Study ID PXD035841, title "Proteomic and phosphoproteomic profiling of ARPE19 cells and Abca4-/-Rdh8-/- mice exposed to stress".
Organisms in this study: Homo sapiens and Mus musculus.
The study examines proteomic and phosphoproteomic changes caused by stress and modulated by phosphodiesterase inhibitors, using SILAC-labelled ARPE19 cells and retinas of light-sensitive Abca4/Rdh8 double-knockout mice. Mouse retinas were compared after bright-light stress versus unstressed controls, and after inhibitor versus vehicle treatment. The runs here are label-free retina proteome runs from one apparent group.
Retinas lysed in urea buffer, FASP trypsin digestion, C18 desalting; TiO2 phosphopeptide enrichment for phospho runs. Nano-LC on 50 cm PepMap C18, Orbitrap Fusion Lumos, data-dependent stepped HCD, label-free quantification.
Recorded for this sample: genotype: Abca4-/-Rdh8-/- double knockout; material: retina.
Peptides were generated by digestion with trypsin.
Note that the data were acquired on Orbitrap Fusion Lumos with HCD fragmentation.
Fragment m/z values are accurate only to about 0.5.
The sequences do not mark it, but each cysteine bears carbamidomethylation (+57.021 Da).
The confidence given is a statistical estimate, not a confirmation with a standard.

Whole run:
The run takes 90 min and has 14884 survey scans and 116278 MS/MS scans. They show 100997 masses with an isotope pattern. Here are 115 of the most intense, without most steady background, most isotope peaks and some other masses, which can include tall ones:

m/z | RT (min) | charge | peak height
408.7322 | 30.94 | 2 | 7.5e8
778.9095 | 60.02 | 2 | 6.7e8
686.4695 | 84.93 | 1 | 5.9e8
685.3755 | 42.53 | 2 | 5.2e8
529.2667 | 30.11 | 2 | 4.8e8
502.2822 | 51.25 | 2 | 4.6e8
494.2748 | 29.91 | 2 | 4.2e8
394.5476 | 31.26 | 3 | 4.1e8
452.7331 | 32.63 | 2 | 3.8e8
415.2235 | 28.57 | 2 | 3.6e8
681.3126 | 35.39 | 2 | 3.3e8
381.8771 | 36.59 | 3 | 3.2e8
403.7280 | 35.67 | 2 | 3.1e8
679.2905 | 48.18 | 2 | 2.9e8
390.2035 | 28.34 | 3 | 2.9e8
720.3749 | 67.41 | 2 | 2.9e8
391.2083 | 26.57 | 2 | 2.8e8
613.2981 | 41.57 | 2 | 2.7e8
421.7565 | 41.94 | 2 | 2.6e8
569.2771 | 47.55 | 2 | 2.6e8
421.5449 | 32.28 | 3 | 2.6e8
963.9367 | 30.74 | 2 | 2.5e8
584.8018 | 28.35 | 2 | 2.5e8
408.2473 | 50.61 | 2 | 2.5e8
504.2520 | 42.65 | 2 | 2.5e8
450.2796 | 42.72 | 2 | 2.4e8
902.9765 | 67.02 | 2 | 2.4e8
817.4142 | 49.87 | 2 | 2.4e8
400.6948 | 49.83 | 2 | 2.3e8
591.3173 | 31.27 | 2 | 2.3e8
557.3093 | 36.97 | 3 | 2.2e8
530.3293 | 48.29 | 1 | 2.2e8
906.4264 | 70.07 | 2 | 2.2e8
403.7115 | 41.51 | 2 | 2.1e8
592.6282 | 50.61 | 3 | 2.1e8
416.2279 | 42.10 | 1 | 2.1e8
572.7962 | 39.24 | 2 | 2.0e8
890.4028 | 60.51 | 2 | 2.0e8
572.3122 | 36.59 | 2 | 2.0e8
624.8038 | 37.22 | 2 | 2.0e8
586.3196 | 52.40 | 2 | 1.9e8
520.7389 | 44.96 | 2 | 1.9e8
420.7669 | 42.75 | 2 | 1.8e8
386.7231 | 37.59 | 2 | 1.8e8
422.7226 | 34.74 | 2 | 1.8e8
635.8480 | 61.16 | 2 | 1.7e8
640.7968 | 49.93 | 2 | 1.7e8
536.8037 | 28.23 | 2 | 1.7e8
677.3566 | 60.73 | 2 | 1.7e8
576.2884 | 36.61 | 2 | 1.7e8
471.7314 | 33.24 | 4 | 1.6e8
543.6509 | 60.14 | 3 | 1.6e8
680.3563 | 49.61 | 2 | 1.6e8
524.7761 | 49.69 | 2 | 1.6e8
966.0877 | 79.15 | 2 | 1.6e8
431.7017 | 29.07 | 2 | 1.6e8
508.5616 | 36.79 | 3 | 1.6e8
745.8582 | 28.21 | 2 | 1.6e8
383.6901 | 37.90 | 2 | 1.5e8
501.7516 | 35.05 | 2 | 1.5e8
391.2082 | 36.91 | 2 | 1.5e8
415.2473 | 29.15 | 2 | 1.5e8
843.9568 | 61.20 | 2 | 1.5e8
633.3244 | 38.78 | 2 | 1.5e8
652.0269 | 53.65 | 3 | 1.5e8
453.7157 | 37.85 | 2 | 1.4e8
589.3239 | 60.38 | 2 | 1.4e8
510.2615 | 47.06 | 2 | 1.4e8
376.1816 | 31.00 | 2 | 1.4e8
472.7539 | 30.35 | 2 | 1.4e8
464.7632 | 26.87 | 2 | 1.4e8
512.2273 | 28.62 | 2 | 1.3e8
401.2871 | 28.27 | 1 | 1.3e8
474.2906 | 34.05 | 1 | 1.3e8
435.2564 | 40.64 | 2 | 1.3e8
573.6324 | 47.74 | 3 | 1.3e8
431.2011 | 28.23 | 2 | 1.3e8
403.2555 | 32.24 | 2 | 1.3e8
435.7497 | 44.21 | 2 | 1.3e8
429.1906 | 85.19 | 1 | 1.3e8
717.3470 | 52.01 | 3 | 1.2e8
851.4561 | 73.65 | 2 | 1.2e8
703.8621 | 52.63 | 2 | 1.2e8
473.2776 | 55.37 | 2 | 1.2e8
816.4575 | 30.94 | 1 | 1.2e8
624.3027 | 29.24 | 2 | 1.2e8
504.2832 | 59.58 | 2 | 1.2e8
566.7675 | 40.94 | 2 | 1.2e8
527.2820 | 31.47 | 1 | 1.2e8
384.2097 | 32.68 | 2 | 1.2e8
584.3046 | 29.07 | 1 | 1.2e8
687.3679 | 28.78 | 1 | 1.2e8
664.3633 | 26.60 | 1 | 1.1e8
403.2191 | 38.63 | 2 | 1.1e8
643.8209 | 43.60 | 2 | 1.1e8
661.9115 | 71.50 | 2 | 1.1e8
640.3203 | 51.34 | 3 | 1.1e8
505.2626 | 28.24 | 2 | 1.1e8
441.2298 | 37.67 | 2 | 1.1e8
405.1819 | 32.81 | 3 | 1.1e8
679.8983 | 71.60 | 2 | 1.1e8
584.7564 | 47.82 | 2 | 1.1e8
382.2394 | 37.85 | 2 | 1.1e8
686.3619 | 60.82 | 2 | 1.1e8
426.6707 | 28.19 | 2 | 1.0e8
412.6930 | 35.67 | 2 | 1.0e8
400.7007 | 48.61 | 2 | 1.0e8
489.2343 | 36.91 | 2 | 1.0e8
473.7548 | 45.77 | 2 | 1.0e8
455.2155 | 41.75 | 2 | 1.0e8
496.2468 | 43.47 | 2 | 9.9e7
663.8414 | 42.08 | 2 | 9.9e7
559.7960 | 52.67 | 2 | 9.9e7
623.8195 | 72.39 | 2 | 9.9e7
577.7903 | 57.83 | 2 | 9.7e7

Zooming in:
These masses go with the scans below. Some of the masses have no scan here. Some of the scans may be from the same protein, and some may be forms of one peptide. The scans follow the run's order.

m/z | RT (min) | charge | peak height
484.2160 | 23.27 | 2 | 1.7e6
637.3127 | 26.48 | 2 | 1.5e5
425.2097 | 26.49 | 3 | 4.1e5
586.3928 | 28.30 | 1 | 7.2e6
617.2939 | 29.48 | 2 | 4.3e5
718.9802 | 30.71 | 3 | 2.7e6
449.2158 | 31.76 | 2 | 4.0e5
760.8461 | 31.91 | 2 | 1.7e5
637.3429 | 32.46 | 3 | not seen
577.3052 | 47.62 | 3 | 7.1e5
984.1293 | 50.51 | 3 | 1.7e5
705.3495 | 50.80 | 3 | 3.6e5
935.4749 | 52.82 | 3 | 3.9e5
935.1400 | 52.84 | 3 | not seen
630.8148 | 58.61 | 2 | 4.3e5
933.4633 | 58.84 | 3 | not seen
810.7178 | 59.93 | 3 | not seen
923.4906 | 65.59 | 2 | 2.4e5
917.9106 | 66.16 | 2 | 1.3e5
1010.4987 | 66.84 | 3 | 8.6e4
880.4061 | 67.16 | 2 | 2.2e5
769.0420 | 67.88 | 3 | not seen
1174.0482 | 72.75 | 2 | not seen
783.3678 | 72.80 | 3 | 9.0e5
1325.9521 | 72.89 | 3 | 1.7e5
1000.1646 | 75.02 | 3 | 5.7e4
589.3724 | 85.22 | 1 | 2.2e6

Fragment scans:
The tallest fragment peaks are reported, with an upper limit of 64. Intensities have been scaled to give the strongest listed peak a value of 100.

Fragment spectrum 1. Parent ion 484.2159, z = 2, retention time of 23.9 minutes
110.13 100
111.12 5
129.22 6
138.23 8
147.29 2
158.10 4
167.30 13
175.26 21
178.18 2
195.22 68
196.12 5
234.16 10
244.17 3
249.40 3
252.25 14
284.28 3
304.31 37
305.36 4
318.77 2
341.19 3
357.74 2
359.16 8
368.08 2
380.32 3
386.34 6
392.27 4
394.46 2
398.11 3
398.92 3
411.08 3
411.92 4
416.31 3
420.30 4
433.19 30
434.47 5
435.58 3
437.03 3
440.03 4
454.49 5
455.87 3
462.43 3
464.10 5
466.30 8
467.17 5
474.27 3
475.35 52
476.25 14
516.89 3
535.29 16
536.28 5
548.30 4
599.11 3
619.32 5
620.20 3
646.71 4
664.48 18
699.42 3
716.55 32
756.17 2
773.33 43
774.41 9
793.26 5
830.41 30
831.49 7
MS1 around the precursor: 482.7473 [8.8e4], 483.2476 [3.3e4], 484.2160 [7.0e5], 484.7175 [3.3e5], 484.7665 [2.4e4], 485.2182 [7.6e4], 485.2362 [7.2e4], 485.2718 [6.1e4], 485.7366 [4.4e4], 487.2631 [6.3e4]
Best match: HGGPADEER (99%)
Fragment assignments: 195.22 -> b2; 475.35 -> precursor-H2O^2; 773.33 -> y7; 304.31 -> y2; 716.55 -> y6; 433.19 -> y3; 830.41 -> y8; 175.26 -> y1; 664.48 -> b7; 535.29 -> b6; 252.25 -> b3; 167.30 -> a2; 234.16 -> b3-H2O; 774.41 -> y7 13C; 831.49 -> y8 13C; 536.28 -> b6 13C; 619.32 -> y5; 548.30 -> y4; 420.30 -> b5; 699.42 -> y6-NH3

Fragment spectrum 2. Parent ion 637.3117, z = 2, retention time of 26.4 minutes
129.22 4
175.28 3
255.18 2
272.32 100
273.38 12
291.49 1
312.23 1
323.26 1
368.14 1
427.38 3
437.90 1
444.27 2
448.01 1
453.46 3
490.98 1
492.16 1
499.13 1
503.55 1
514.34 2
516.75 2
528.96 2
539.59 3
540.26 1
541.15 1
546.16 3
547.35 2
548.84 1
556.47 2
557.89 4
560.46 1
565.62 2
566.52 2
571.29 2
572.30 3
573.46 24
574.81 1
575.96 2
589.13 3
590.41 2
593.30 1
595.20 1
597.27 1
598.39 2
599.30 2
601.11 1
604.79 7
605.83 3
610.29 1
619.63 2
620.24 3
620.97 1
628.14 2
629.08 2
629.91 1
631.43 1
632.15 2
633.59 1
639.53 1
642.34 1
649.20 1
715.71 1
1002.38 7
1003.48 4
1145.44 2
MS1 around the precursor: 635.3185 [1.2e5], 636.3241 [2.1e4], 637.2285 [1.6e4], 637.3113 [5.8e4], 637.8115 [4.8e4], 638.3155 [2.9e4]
Best match: KAGQEQSASDPR (99%)
Fragment assignments: 272.32 -> y2; 573.46 -> y11^2; 1002.38 -> b10; 1003.48 -> b10 13C; 175.28 -> y1; 632.15 -> y6; 255.18 -> y2-NH3

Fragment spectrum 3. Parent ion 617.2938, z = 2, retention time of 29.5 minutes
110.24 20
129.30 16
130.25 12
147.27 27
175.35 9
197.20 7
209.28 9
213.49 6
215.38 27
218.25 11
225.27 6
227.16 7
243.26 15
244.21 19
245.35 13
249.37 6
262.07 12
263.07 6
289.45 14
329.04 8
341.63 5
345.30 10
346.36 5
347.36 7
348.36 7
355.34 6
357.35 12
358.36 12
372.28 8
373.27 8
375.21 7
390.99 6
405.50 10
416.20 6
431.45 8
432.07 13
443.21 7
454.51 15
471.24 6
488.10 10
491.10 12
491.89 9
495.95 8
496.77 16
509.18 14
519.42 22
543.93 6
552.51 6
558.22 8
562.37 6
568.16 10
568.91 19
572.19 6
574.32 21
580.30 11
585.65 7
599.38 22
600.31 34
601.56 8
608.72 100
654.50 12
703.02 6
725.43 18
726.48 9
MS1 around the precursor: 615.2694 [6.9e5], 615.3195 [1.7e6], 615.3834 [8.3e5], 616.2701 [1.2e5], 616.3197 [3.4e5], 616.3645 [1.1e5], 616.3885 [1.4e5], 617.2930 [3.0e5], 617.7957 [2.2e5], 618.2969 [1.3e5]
Best match: EIEHAYSDAAK (99%)
Fragment assignments: 608.72 -> precursor-H2O^2; 147.27 -> y1; 215.38 -> a2; 110.24 -> immonium H; 725.43 -> y7; 129.30 -> y1-H2O; 243.26 -> b2; 289.45 -> y3; 509.18 -> b4 or b9^2; 432.07 -> y8^2; 654.50 -> y6; 218.25 -> y2; 580.30 -> b5; 726.48 -> y7 13C; 372.28 -> b3; 225.27 -> b2-H2O; 562.37 -> b5-H2O

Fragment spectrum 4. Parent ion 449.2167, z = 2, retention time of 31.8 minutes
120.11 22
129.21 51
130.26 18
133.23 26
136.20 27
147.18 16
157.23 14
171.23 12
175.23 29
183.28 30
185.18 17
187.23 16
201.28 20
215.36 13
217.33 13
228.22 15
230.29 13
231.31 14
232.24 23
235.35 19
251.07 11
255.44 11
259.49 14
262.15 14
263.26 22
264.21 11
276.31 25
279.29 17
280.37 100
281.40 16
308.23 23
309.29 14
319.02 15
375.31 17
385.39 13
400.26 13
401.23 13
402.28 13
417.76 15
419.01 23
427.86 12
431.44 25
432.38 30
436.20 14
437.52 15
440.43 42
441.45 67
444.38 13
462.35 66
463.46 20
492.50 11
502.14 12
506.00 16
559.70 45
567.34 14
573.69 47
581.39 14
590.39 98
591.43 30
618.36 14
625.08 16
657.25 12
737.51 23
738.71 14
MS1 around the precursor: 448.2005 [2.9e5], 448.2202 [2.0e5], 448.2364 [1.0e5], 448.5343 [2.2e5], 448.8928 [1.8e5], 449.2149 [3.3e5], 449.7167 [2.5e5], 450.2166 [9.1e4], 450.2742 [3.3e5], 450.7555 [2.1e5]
Best match: CFQSVTR (99%)
Fragment assignments: 280.37 -> a2; 590.39 -> y5; 462.35 -> y4; 440.43 -> precursor-H2O^2; 591.43 -> y5 13C; 175.23 -> y1; 133.23 -> a1; 276.31 -> y2; 737.51 -> y6; 308.23 -> b2; 120.11 -> immonium F; 463.46 -> y4 13C; 375.31 -> y3; 436.20 -> b3; 157.23 -> y1-H2O; 444.38 -> y4-H2O

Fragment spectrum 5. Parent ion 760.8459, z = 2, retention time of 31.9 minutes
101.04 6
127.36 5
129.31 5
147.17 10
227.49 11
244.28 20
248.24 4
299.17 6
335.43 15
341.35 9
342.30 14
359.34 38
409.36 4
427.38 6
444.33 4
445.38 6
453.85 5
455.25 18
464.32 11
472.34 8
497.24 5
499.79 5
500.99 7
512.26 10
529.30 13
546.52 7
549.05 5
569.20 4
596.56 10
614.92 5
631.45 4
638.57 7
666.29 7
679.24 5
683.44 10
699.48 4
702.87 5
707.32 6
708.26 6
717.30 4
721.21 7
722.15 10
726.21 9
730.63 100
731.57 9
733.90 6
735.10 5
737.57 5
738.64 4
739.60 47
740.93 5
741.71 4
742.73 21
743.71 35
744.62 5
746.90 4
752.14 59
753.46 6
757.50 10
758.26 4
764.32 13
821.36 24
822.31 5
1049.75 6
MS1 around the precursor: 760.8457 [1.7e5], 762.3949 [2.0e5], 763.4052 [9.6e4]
Best match: QDDLGK(carb)GGNEESTK (90%)
Fragment assignments: 752.14 -> precursor-H2O^2; 739.60 -> b7-H2O; 359.34 -> b3; 821.36 -> y8; 244.28 -> b2; 455.25 -> b4-NH3; 335.43 -> y3; 342.30 -> b3-NH3; 764.32 -> y7; 529.30 -> b5; 464.32 -> y4; 683.44 -> b6-NH3; 757.50 -> b7; 512.26 -> b5-NH3; 147.17 -> y1; 341.35 -> b3-H2O; 472.34 -> b4; 101.04 -> a1; 707.32 -> y6; 1049.75 -> y10; 822.31 -> y8 13C; 129.31 -> y1-H2O; 444.33 -> a4; 248.24 -> y2

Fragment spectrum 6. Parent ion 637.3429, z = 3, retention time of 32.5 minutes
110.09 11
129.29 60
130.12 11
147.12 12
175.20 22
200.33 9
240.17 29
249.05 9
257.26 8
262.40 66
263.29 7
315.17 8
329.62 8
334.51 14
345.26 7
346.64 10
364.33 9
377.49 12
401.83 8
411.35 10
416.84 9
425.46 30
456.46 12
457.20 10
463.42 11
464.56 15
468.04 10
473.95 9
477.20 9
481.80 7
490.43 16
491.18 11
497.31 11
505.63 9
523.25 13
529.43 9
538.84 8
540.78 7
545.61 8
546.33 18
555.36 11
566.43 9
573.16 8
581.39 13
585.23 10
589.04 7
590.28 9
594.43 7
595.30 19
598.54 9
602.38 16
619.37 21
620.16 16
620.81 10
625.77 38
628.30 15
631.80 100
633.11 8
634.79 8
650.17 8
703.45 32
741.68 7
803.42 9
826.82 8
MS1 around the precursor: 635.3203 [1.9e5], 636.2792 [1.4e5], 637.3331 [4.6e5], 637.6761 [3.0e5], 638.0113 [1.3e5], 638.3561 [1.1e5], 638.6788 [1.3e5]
Best match: EKGNLTHSLQVTQQQAK (99%)
Fragment assignments: 631.80 -> precursor-H2O^3; 129.29 -> y1-H2O or b2^2; 703.45 -> y6; 425.46 -> b8-H2O^2; 240.17 -> b2-H2O; 602.38 -> y5; 147.12 -> y1; 491.18 -> b9^2; 110.09 -> immonium H; 315.17 -> b3; 401.83 -> y7^2; 826.82 -> y15^2; 481.80 -> b9-H2O^2; 594.43 -> y16^3; 741.68 -> y13^2

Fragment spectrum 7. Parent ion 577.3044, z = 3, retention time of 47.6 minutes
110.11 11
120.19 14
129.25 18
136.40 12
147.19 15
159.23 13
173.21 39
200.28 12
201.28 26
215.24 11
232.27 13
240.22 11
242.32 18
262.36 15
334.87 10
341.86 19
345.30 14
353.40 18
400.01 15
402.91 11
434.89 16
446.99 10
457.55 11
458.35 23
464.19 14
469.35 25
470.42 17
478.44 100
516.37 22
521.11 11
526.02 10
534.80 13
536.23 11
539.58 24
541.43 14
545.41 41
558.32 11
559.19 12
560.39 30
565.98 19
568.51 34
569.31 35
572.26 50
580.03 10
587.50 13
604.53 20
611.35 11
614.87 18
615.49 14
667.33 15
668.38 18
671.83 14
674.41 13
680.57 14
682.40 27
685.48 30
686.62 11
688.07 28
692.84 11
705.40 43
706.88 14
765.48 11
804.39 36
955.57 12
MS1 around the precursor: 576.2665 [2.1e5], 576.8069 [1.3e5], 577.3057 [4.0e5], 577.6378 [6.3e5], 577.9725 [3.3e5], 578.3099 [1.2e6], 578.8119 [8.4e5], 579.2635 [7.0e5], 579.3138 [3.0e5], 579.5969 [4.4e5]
Best match: EKDLAQLQVQSDLDK (98%)
Fragment assignments: 705.40 -> y6; 804.39 -> y7; 568.51 -> b10-H2O^2; 685.48 -> b6; 469.35 -> b4-NH3; 668.38 -> b6-NH3; 353.40 -> y6^2; 667.33 -> b6-H2O; 147.19 -> y1; 400.01 -> b7^2; 262.36 -> y2; 345.30 -> a3; 464.19 -> b8^2; 587.50 -> y10^2; 686.62 -> b6 13C; 402.91 -> y7^2; 240.22 -> b2-H2O

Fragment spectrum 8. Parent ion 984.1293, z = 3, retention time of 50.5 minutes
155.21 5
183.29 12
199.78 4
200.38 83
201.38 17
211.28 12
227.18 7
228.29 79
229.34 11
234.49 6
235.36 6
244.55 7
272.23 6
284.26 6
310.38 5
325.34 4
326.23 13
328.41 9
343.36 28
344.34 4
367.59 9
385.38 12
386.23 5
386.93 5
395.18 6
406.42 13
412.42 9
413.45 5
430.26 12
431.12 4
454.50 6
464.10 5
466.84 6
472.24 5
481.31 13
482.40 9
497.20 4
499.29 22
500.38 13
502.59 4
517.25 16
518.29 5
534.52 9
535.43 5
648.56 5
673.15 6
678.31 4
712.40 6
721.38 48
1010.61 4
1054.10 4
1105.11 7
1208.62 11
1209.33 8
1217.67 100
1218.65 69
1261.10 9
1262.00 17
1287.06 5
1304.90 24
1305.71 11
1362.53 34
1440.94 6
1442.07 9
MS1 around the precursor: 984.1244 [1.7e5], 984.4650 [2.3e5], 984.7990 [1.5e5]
Best match: NLDSSPETSSSMSSVPHSSSIANLQ(deam)TASK (70%) or NLDSSPETSSSMSSVPHSSSIAN(deam)LQTASK (15%) or none of these (15%)
The peaks do not settle the modification site.
Fragment assignments for the first candidate: 1217.67 -> y24^2; 200.38 -> a2; 228.29 -> b2; 721.38 -> y14^2; 1362.53 -> y27^2; 343.36 -> b3; 1304.90 -> y26^2; 499.29 -> b5-H2O; 406.42 -> y4; 326.23 -> b3-NH3; 430.26 -> b4; 211.28 -> b2-NH3; 412.42 -> b4-H2O; 1261.10 -> y25^2; 1442.07 -> y14; 673.15 -> y13^2; 648.56 -> y6; 1010.61 -> y20^2; 431.12 -> b4 13C; 1054.10 -> y21^2

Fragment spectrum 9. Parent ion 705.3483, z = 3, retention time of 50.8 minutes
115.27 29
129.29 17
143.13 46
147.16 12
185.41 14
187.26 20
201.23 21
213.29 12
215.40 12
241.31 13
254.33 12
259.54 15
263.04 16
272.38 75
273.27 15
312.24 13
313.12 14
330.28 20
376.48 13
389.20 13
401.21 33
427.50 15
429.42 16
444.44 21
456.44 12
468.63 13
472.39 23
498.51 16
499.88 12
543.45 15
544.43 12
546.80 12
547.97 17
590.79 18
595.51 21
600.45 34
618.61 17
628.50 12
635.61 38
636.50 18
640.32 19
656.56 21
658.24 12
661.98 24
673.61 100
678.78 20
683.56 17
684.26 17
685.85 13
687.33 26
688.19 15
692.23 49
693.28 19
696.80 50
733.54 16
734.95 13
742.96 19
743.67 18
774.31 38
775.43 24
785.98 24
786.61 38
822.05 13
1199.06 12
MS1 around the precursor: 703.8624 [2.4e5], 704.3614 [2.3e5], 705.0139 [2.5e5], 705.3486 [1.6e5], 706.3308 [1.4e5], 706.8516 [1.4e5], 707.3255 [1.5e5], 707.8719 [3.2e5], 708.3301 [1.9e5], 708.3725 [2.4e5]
Best match: AAEEAASTLASSIHPEQCIK picked at isotope +1 (85%) or none of these (15%)
Fragment assignments: 272.38 -> b3 or b6^2; 692.23 -> y12^2; 143.13 -> b2; 774.31 -> y6; 635.61 -> y11^2; 401.21 -> b4; 115.27 -> a2; 775.43 -> y6 13C; 785.98 -> y14^2; 472.39 -> b5; 543.45 -> b6; 456.44 -> y7^2; 147.16 -> y1

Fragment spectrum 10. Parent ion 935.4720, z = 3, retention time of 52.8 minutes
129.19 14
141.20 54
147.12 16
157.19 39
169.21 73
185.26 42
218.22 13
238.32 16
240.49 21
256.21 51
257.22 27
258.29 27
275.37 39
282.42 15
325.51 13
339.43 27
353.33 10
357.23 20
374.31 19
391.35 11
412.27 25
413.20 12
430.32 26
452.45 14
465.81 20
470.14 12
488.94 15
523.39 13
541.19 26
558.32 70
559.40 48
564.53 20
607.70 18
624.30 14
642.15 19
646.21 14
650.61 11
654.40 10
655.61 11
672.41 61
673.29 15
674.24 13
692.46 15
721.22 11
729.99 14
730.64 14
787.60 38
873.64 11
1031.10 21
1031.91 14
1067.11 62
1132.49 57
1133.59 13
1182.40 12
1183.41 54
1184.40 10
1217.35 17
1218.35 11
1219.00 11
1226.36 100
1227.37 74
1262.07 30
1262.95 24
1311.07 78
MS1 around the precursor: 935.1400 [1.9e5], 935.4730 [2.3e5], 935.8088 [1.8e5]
Best match: LAPASTMASQRPVSSTGIN(deam)FDNPSVQK (35%) or LAPASTMASQ(deam)RPVSSTGINFDNPSVQK (35%) or LAPASTMASQRPVSSTGINFDN(deam)PSVQK (10%) or LAPASTMASQRPVSSTGINFDNPSVQK picked at isotope +1 (5%)
Fragment assignments for the first candidate: 1311.07 -> y25^2; 558.32 -> y5; 1067.11 -> y20^2 or b21^2; 672.41 -> y6 or b7; 1132.49 -> y21^2; 1183.41 -> y22^2; 185.26 -> b2; 275.37 -> y2; 157.19 -> a2; 787.60 -> y7; 1262.07 -> y24^2; 357.23 -> y3-NH3; 374.31 -> y3; 147.12 -> y1; 282.42 -> b3; 129.19 -> y1-H2O; 523.39 -> b6-H2O; 353.33 -> b4; 654.40 -> b7-H2O or y6-H2O

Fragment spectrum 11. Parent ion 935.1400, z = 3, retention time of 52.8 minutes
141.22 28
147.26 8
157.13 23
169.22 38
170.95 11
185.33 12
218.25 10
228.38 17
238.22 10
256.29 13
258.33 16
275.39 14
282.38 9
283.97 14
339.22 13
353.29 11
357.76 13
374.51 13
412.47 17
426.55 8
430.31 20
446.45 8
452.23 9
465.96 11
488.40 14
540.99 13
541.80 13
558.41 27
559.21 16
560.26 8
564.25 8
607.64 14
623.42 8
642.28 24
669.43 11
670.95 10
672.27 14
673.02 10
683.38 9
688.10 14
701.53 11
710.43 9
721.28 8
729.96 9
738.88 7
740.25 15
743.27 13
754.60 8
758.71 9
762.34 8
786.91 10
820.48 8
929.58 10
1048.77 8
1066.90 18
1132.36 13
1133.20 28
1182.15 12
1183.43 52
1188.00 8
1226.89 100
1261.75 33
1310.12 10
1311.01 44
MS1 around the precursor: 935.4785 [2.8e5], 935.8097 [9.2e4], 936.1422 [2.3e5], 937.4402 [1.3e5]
Best match: LAPASTMASQRPVSSTGINFDNPSVQK (99%)
Fragment assignments: 1261.75 -> y24^2; 558.41 -> y5; 157.13 -> a2; 1066.90 -> y20^2 or b21^2; 672.27 -> b7 or y6; 688.10 -> y19^3; 275.39 -> y2; 1132.36 -> y21^2; 374.51 -> y3; 743.27 -> b15^2 or b8; 185.33 -> b2; 353.29 -> b4; 1310.12 -> y25^2; 929.58 -> precursor-H2O^3; 282.38 -> b3; 1048.77 -> y9; 147.26 -> y1

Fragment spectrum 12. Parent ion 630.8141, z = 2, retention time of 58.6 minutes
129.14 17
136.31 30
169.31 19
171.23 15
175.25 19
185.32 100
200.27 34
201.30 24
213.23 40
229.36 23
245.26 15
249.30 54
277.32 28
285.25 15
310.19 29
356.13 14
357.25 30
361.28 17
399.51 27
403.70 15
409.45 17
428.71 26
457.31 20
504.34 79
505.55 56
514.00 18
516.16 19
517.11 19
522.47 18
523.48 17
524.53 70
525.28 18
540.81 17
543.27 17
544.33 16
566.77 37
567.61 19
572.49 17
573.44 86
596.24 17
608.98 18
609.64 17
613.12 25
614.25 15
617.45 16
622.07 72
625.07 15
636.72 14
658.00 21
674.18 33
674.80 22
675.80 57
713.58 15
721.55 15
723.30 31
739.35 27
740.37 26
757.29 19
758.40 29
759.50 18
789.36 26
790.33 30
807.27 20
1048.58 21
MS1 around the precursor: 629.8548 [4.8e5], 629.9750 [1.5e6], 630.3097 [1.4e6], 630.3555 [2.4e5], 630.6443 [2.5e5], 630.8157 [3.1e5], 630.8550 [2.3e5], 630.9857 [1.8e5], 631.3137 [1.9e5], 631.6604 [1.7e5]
Best match: DPPVQTNFWR picked at isotope +1 (95%)
Fragment assignments: 185.32 -> a2; 524.53 -> y8^2; 213.23 -> b2; 723.30 -> y5; 310.19 -> b3; 175.25 -> y1; 361.28 -> y2; 409.45 -> b4

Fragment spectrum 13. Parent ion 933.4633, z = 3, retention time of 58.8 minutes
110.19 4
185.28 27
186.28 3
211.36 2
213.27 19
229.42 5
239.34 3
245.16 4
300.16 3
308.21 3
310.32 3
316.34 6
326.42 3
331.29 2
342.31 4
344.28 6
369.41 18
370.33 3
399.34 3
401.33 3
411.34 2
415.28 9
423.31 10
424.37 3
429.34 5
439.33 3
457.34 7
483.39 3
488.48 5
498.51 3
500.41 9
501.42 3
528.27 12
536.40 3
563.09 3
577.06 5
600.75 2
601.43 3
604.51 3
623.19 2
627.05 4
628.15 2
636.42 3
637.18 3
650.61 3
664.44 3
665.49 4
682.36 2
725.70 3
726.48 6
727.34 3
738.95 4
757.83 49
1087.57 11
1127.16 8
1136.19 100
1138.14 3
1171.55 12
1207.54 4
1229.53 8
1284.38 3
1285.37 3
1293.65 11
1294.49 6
Best match: IVEDAPPIDLQAEAQ(deam)HASGEVEEPPR (40%) or IVEDAPPIDLQ(deam)AEAQHASGEVEEPPR (40%) or none of these (20%)
The peaks do not settle the modification site.
Fragment assignments for the first candidate: 1136.19 -> y21^2; 757.83 -> y21^3; 185.28 -> a2 or y3^2; 213.27 -> b2; 369.41 -> y3; 528.27 -> b5; 1171.55 -> y22^2; 1087.57 -> y20^2; 1293.65 -> y24^2; 500.41 -> a5 or y9^2; 457.34 -> b4; 726.48 -> y6; 429.34 -> a4; 110.19 -> immonium H; 342.31 -> b3; 498.51 -> y4; 727.34 -> y6 13C; 370.33 -> y3 13C; 604.51 -> y11^2; 439.33 -> b4-H2O

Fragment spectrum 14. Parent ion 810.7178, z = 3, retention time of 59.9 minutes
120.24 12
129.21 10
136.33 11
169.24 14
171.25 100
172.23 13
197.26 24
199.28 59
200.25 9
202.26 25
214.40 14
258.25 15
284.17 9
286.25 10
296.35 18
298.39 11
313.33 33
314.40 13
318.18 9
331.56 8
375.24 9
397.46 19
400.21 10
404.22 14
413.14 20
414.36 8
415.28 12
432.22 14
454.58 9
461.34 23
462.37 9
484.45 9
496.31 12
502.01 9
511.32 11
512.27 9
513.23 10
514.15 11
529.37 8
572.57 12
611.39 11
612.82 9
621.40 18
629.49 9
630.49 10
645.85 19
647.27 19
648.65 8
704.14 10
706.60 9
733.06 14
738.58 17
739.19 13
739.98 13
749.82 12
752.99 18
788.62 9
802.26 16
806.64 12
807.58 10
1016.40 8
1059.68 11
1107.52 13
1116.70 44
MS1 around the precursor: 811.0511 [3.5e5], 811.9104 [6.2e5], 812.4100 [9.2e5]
Best match: VVNSETPVVVDFHAQWCGPCK picked at isotope +1 (80%) or VVNSETPVVVDFHAQ(deam)WCGPCK (5%) or none of these (15%)
The 1 Da shift has two readings: isotope or deamidation.
Fragment assignments for the first candidate: 171.25 -> a2; 199.28 -> b2; 313.33 -> b3; 461.34 -> y4; 645.85 -> y10^2; 752.99 -> y12^2; 621.40 -> y5; 404.22 -> y3; 120.24 -> immonium F; 572.57 -> y9^2; 511.32 -> b5-H2O; 630.49 -> b6; 129.21 -> y1-H2O; 462.37 -> y4 13C; 529.37 -> b5

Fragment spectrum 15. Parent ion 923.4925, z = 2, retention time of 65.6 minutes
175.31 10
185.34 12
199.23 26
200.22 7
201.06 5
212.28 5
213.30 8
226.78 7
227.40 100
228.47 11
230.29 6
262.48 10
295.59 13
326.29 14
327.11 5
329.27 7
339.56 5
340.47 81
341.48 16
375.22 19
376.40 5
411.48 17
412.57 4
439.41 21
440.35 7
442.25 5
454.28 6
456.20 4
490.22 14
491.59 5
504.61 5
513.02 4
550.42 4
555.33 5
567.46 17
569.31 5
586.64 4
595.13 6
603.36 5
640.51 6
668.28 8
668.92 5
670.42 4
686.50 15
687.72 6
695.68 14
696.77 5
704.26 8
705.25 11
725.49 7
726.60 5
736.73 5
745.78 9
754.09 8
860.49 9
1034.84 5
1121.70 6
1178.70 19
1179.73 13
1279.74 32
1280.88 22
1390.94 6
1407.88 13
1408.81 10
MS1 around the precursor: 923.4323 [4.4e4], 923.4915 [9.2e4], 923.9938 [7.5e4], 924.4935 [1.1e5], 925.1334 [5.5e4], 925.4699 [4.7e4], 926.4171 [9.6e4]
Best match: LLLVQTGSSSPCLDLSR (99%)
Fragment assignments: 227.40 -> b2; 340.47 -> b3; 1279.74 -> y12; 199.23 -> a2; 1280.88 -> y12 13C; 439.41 -> b4; 375.22 -> y3; 1178.70 -> y11; 567.46 -> b5; 411.48 -> a4; 695.68 -> y13-H2O^2; 490.22 -> y4; 1179.73 -> y11 13C; 1407.88 -> y13; 175.31 -> y1; 262.48 -> y2; 1408.81 -> y13 13C; 860.49 -> y7; 754.09 -> y14^2; 668.28 -> b6; 440.35 -> b4 13C; 725.49 -> b7; 1121.70 -> y10; 376.40 -> y3 13C; 603.36 -> y5; 550.42 -> b5-NH3

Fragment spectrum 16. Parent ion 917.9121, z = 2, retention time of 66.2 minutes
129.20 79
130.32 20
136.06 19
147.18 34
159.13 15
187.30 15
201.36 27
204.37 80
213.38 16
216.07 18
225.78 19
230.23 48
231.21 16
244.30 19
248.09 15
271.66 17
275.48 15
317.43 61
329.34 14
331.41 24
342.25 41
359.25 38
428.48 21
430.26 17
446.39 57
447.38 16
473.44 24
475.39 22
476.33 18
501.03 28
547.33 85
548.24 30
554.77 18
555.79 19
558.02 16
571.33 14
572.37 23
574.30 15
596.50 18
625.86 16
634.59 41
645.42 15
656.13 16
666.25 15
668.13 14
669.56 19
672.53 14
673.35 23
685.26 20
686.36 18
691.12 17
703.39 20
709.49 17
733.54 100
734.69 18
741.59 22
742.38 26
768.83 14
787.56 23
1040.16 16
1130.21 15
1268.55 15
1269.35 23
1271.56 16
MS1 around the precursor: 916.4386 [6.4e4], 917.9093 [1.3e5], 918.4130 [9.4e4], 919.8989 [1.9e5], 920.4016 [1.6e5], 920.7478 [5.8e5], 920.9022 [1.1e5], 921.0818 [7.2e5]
Best match: DNEDDNQTGLWTELGK (99%)
Fragment assignments: 733.54 -> y6; 547.33 -> y5; 204.37 -> y2; 129.20 -> y1-H2O; 317.43 -> y3; 446.39 -> y4; 230.23 -> b2; 342.25 -> b3-NH3; 359.25 -> b3; 147.18 -> y1; 548.24 -> y5 13C; 331.41 -> a3; 572.37 -> b5-NH3; 703.39 -> b6; 685.26 -> b6-H2O; 734.69 -> y6 13C; 447.38 -> y4 13C; 1271.56 -> b11-NH3; 159.13 -> immonium W; 187.30 -> y2-NH3; 571.33 -> b5-H2O

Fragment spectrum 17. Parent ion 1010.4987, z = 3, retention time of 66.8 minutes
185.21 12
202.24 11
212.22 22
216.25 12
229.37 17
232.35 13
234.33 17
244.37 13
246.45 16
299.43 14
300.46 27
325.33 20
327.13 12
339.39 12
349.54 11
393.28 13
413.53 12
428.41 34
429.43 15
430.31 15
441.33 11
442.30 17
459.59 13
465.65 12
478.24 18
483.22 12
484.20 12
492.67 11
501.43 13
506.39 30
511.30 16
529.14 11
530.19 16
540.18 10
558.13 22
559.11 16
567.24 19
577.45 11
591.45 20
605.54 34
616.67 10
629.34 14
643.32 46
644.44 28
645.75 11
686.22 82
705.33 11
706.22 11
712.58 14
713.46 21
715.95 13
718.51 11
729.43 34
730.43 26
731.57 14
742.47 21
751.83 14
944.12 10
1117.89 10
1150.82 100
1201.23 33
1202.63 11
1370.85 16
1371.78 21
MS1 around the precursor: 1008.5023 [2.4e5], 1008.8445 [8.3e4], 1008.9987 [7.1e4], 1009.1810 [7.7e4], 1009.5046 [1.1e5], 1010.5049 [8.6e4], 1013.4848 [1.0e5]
Best match: NSPMAQTPPCHLPN(deam)IPGVTSPGALIEDSK (75%) or none of these (25%)
Fragment assignments: 1150.82 -> y22^2; 686.22 -> y14^2; 1201.23 -> y23^2; 742.47 -> y15^2; 713.46 -> b7-NH3; 591.45 -> y5; 478.24 -> y4; 234.33 -> y2; 1370.85 -> y14; 430.31 -> b4; 299.43 -> b3; 629.34 -> b6; 501.43 -> b5; 483.22 -> b5-H2O; 185.21 -> b2-NH3; 216.25 -> y2-H2O; 202.24 -> b2; 1117.89 -> y11

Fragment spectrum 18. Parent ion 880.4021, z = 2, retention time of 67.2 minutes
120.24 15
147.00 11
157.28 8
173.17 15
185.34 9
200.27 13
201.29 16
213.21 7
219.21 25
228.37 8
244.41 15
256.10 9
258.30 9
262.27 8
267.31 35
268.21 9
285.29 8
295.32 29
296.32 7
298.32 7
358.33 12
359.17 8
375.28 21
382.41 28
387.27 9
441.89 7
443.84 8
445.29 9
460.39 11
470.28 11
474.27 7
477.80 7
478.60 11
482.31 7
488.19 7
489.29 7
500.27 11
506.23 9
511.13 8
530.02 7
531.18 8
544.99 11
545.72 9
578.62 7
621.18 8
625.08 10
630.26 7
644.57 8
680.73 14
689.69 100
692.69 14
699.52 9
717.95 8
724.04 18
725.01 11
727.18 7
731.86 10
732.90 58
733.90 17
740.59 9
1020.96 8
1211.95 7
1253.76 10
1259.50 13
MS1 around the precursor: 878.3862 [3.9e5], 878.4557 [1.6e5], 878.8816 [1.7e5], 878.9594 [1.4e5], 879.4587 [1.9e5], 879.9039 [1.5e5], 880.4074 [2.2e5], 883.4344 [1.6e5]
Best match: YMSPMEAQEFGILDK picked at isotope +1 (45%) or YMSPMEAQ(deam)EFGILDK (30%) or none of these (25%)
The 1 Da shift has two readings: isotope or deamidation.
Fragment assignments for the first candidate: 689.69 -> y12^2; 732.90 -> y13^2; 267.31 -> a2; 295.32 -> b2; 382.41 -> b3; 375.28 -> y3; 120.24 -> immonium F; 692.69 -> y6; 358.33 -> y3-NH3; 147.00 -> y1; 1253.76 -> b11-H2O; 262.27 -> y2; 511.13 -> y9^2; 488.19 -> y4

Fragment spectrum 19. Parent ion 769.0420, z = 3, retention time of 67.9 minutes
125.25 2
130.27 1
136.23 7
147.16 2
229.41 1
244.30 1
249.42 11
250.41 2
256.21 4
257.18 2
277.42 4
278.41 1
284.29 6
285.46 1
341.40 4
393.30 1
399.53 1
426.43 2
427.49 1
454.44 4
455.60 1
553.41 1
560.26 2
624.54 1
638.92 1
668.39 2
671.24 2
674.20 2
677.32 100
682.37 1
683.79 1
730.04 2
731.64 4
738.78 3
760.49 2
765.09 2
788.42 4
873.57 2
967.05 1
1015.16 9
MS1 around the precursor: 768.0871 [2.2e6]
Best match: LYPWGIVEVEN(deam)QAHCDFVK (50%) or LYPWGIVEVENQ(deam)AHCDFVK (40%)
The peaks do not settle the modification site.
Fragment assignments for the first candidate: 677.32 -> y17^3; 249.42 -> a2; 1015.16 -> y17^2; 136.23 -> immonium Y; 277.42 -> b2; 731.64 -> y18^3; 738.78 -> y12^2

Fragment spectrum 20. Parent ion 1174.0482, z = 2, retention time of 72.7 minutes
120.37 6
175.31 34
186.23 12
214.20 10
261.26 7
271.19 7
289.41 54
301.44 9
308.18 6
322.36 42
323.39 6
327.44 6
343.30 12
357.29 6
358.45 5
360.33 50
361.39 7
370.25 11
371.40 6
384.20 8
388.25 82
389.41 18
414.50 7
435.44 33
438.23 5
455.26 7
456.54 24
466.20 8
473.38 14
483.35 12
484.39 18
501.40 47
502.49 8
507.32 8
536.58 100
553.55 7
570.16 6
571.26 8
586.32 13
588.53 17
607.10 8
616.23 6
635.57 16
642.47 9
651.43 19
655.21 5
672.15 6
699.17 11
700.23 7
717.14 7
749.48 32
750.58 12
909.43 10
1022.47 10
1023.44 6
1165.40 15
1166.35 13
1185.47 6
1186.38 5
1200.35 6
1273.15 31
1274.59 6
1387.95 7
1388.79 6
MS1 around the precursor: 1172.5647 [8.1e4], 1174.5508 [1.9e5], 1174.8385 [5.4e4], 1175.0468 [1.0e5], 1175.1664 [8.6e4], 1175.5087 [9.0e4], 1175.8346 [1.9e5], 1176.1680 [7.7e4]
Best match: SSNVLSEDQDSYLCNVTLFR (99%)
Fragment assignments: 536.58 -> y4; 388.25 -> b4; 289.41 -> b3; 360.33 -> a4; 501.40 -> b5; 322.36 -> y2; 175.31 -> y1 or b2; 435.44 -> y3; 749.48 -> y6; 484.39 -> b5-NH3; 389.41 -> b4 13C; 588.53 -> b6; 635.57 -> y5; 1165.40 -> precursor-H2O^2; 473.38 -> a5; 483.35 -> b5-H2O; 750.58 -> y6 13C; 370.25 -> b4-H2O; 1022.47 -> y8; 909.43 -> y7; 502.49 -> b5 13C; 571.26 -> b6-NH3; 1387.95 -> y11; 271.19 -> b3-H2O; 261.26 -> a3; 1023.44 -> y8 13C; 1388.79 -> y11 13C; 120.37 -> immonium F

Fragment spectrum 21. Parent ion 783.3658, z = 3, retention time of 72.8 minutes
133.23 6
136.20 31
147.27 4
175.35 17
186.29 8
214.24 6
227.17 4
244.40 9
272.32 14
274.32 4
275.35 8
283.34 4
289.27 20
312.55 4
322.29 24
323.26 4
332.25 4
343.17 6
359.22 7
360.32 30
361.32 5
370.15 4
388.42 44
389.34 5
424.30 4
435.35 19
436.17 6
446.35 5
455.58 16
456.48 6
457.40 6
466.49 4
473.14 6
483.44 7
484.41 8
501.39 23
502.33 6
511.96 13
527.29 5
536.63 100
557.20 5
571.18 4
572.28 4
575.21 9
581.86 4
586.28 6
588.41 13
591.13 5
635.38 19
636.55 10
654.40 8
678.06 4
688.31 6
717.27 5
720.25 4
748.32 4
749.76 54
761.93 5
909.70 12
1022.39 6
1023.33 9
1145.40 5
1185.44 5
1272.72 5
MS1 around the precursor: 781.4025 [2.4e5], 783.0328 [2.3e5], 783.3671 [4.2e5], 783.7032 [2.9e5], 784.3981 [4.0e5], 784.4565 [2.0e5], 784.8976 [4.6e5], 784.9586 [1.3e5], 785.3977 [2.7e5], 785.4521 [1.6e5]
Best match: SSNVLSEDQDSYLCNVTLFR picked at isotope +1 (75%) or SSNVLSEDQ(deam)DSYLCNVTLFR (15%)
The 1 Da shift has two readings: isotope or deamidation.
Fragment assignments for the first candidate: 536.63 -> y4; 749.76 -> y6; 388.42 -> b4; 136.20 -> immonium Y; 360.32 -> a4; 322.29 -> y2; 501.39 -> b5; 289.27 -> b3; 635.38 -> y5; 435.35 -> y3; 175.35 -> y1 or b2; 455.58 -> y7^2; 272.32 -> b3-NH3; 511.96 -> y8^2; 588.41 -> b6; 909.70 -> y7; 636.55 -> y5 13C; 484.41 -> b5-NH3; 483.44 -> b5-H2O; 502.33 -> b5 13C; 436.17 -> y3 13C; 389.34 -> b4 13C; 1272.72 -> y10; 147.27 -> a2

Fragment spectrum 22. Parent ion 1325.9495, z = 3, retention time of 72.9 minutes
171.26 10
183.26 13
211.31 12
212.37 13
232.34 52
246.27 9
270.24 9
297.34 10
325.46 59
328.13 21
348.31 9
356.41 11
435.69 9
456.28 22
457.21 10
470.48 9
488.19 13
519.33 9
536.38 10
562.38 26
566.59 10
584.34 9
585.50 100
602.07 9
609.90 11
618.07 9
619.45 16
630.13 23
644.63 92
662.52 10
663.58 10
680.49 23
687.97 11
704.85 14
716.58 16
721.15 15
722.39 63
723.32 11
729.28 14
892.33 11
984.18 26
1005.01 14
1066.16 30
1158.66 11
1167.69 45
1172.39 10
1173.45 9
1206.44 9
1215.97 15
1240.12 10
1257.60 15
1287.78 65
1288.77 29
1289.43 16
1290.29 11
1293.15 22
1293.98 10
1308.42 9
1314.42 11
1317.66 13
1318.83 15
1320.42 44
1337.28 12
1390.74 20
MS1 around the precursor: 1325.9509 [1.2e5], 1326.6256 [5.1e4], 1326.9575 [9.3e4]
Best match: GLVPLHWADDDGNPTEQYPLNPNGSPGGIAGICSQDGR picked at isotope +1 (45%) or GLVPLHWADDDGNPTEQYPLNPN(deam)GSPGGIAGICSQDGR (25%) or GLVPLHWADDDGNPTEQYPLN(deam)PNGSPGGIAGICSQDGR (15%) or none of these (15%)
Fragment assignments for the first candidate: 644.63 -> y13^2; 1287.78 -> y13; 722.39 -> y6; 232.34 -> y2; 1288.77 -> y13 13C; 562.38 -> y5; 984.18 -> y20^2; 1293.15 -> y25^2; 1390.74 -> b13; 716.58 -> y15^2; 1215.97 -> b22^2; 1005.01 -> b18^2; 723.32 -> y6 13C; 687.97 -> y14^2; 171.26 -> b2; 270.24 -> b3

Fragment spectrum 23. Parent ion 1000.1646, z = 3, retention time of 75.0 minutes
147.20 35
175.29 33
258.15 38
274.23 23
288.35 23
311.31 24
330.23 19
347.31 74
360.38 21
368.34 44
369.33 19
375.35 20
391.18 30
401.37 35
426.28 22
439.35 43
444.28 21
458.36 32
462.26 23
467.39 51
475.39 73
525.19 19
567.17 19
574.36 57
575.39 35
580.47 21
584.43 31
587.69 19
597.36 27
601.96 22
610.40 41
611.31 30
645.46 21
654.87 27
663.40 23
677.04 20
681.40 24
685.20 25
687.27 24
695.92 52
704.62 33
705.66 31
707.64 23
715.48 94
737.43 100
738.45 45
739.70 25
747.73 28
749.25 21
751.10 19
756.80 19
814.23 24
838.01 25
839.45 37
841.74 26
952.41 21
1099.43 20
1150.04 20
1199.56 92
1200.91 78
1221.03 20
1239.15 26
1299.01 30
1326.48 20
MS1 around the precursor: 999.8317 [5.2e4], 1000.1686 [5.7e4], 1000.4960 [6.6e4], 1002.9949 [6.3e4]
Best match: QELEQHSVDTASTSDAVTFITYVQSLK picked at isotope +1 (85%) or none of these (15%)
Fragment assignments: 737.43 -> y6; 1199.56 -> y10; 347.31 -> y3; 475.39 -> y4; 574.36 -> y5; 738.45 -> y6 13C; 258.15 -> b2; 147.20 -> y1; 584.43 -> b10^2; 663.40 -> b12^2; 1326.48 -> b24^2; 330.23 -> y3-NH3

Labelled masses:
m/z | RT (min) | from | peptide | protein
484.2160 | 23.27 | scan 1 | HGGPADEER | Sod1
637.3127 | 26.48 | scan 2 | KAGQEQSASDPR | Dmxl2
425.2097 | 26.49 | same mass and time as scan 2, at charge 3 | KAGQEQSASDPR | Dmxl2
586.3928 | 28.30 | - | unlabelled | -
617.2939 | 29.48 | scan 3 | EIEHAYSDAAK | Clic6
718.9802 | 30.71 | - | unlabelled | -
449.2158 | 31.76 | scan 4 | CFQSVTR | Pank4
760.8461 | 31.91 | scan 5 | QDDLGK(carb)GGNEESTK | Sod1
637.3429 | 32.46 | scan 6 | EKGNLTHSLQVTQQQAK | Crocc
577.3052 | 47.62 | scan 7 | EKDLAQLQVQSDLDK | Crocc
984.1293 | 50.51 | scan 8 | NLDSSPETSSSMSSVPHSSSIANLQ(deam)TASK (site uncertain) | Dmxl2
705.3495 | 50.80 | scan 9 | AAEEAASTLASSIHPEQCIK picked at isotope +1 | Clasp1
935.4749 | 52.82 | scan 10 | LAPASTMASQRPVSSTGIN(deam)FDNPSVQK (modification uncertain) | Ncoa5
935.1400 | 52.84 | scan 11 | LAPASTMASQRPVSSTGINFDNPSVQK | Ncoa5
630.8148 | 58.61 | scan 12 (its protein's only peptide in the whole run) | DPPVQTNFWR picked at isotope +1 | Predicted gene, 48552 (A0A1Y7VJ29) (rests on one peptide)
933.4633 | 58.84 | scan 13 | IVEDAPPIDLQAEAQ(deam)HASGEVEEPPR (only a guess) | Polr2b, if the peptide is right
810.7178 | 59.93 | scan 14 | VVNSETPVVVDFHAQWCGPCK picked at isotope +1 (uncertain) | Txn2
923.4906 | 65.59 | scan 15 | LLLVQTGSSSPCLDLSR | a variant or close relative of Pank4
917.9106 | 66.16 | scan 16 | DNEDDNQTGLWTELGK | Glmn
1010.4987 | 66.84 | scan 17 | NSPMAQTPPCHLPN(deam)IPGVTSPGALIEDSK (uncertain) | Eif4ebp2, if the peptide is right
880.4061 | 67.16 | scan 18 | YMSPMEAQEFGILDK picked at isotope +1 (only a guess) | Clpp, if the peptide is right
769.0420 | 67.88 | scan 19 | LYPWGIVEVEN(deam)QAHCDFVK (site uncertain) | Septin5
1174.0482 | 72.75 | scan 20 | SSNVLSEDQDSYLCNVTLFR | Atp6v1c1
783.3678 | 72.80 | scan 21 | SSNVLSEDQDSYLCNVTLFR picked at isotope +1 (uncertain) | Atp6v1c1
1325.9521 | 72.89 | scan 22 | GLVPLHWADDDGNPTEQYPLNPNGSPGGIAGICSQDGR picked at isotope +1 (modification uncertain) | Pfas
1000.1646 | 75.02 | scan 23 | QELEQHSVDTASTSDAVTFITYVQSLK picked at isotope +1 | Dync1h1
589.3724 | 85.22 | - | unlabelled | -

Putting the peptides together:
- Scans 1 and 5: 2 peptides of Superoxide dismutase [Cu-Zn] (Sod1, P08228). These scans cover residues 72-80 and 124-137 of its 154 residues.
- Scans 2 and 8: 2 peptides of DmX-like protein 2 (Dmxl2, Q8BPN8). These scans cover residues 942-970 and 2002-2013 of its 3032 residues.
- Scans 4 and 15: 2 peptides of 4'-phosphopantetheine phosphatase (Pank4, Q80YV4) or of its close relatives.
- Scans 6 and 7: 2 peptides of Rootletin (Crocc, Q8CJ40). These scans cover residues 380-394 and 605-621 of its 2009 residues.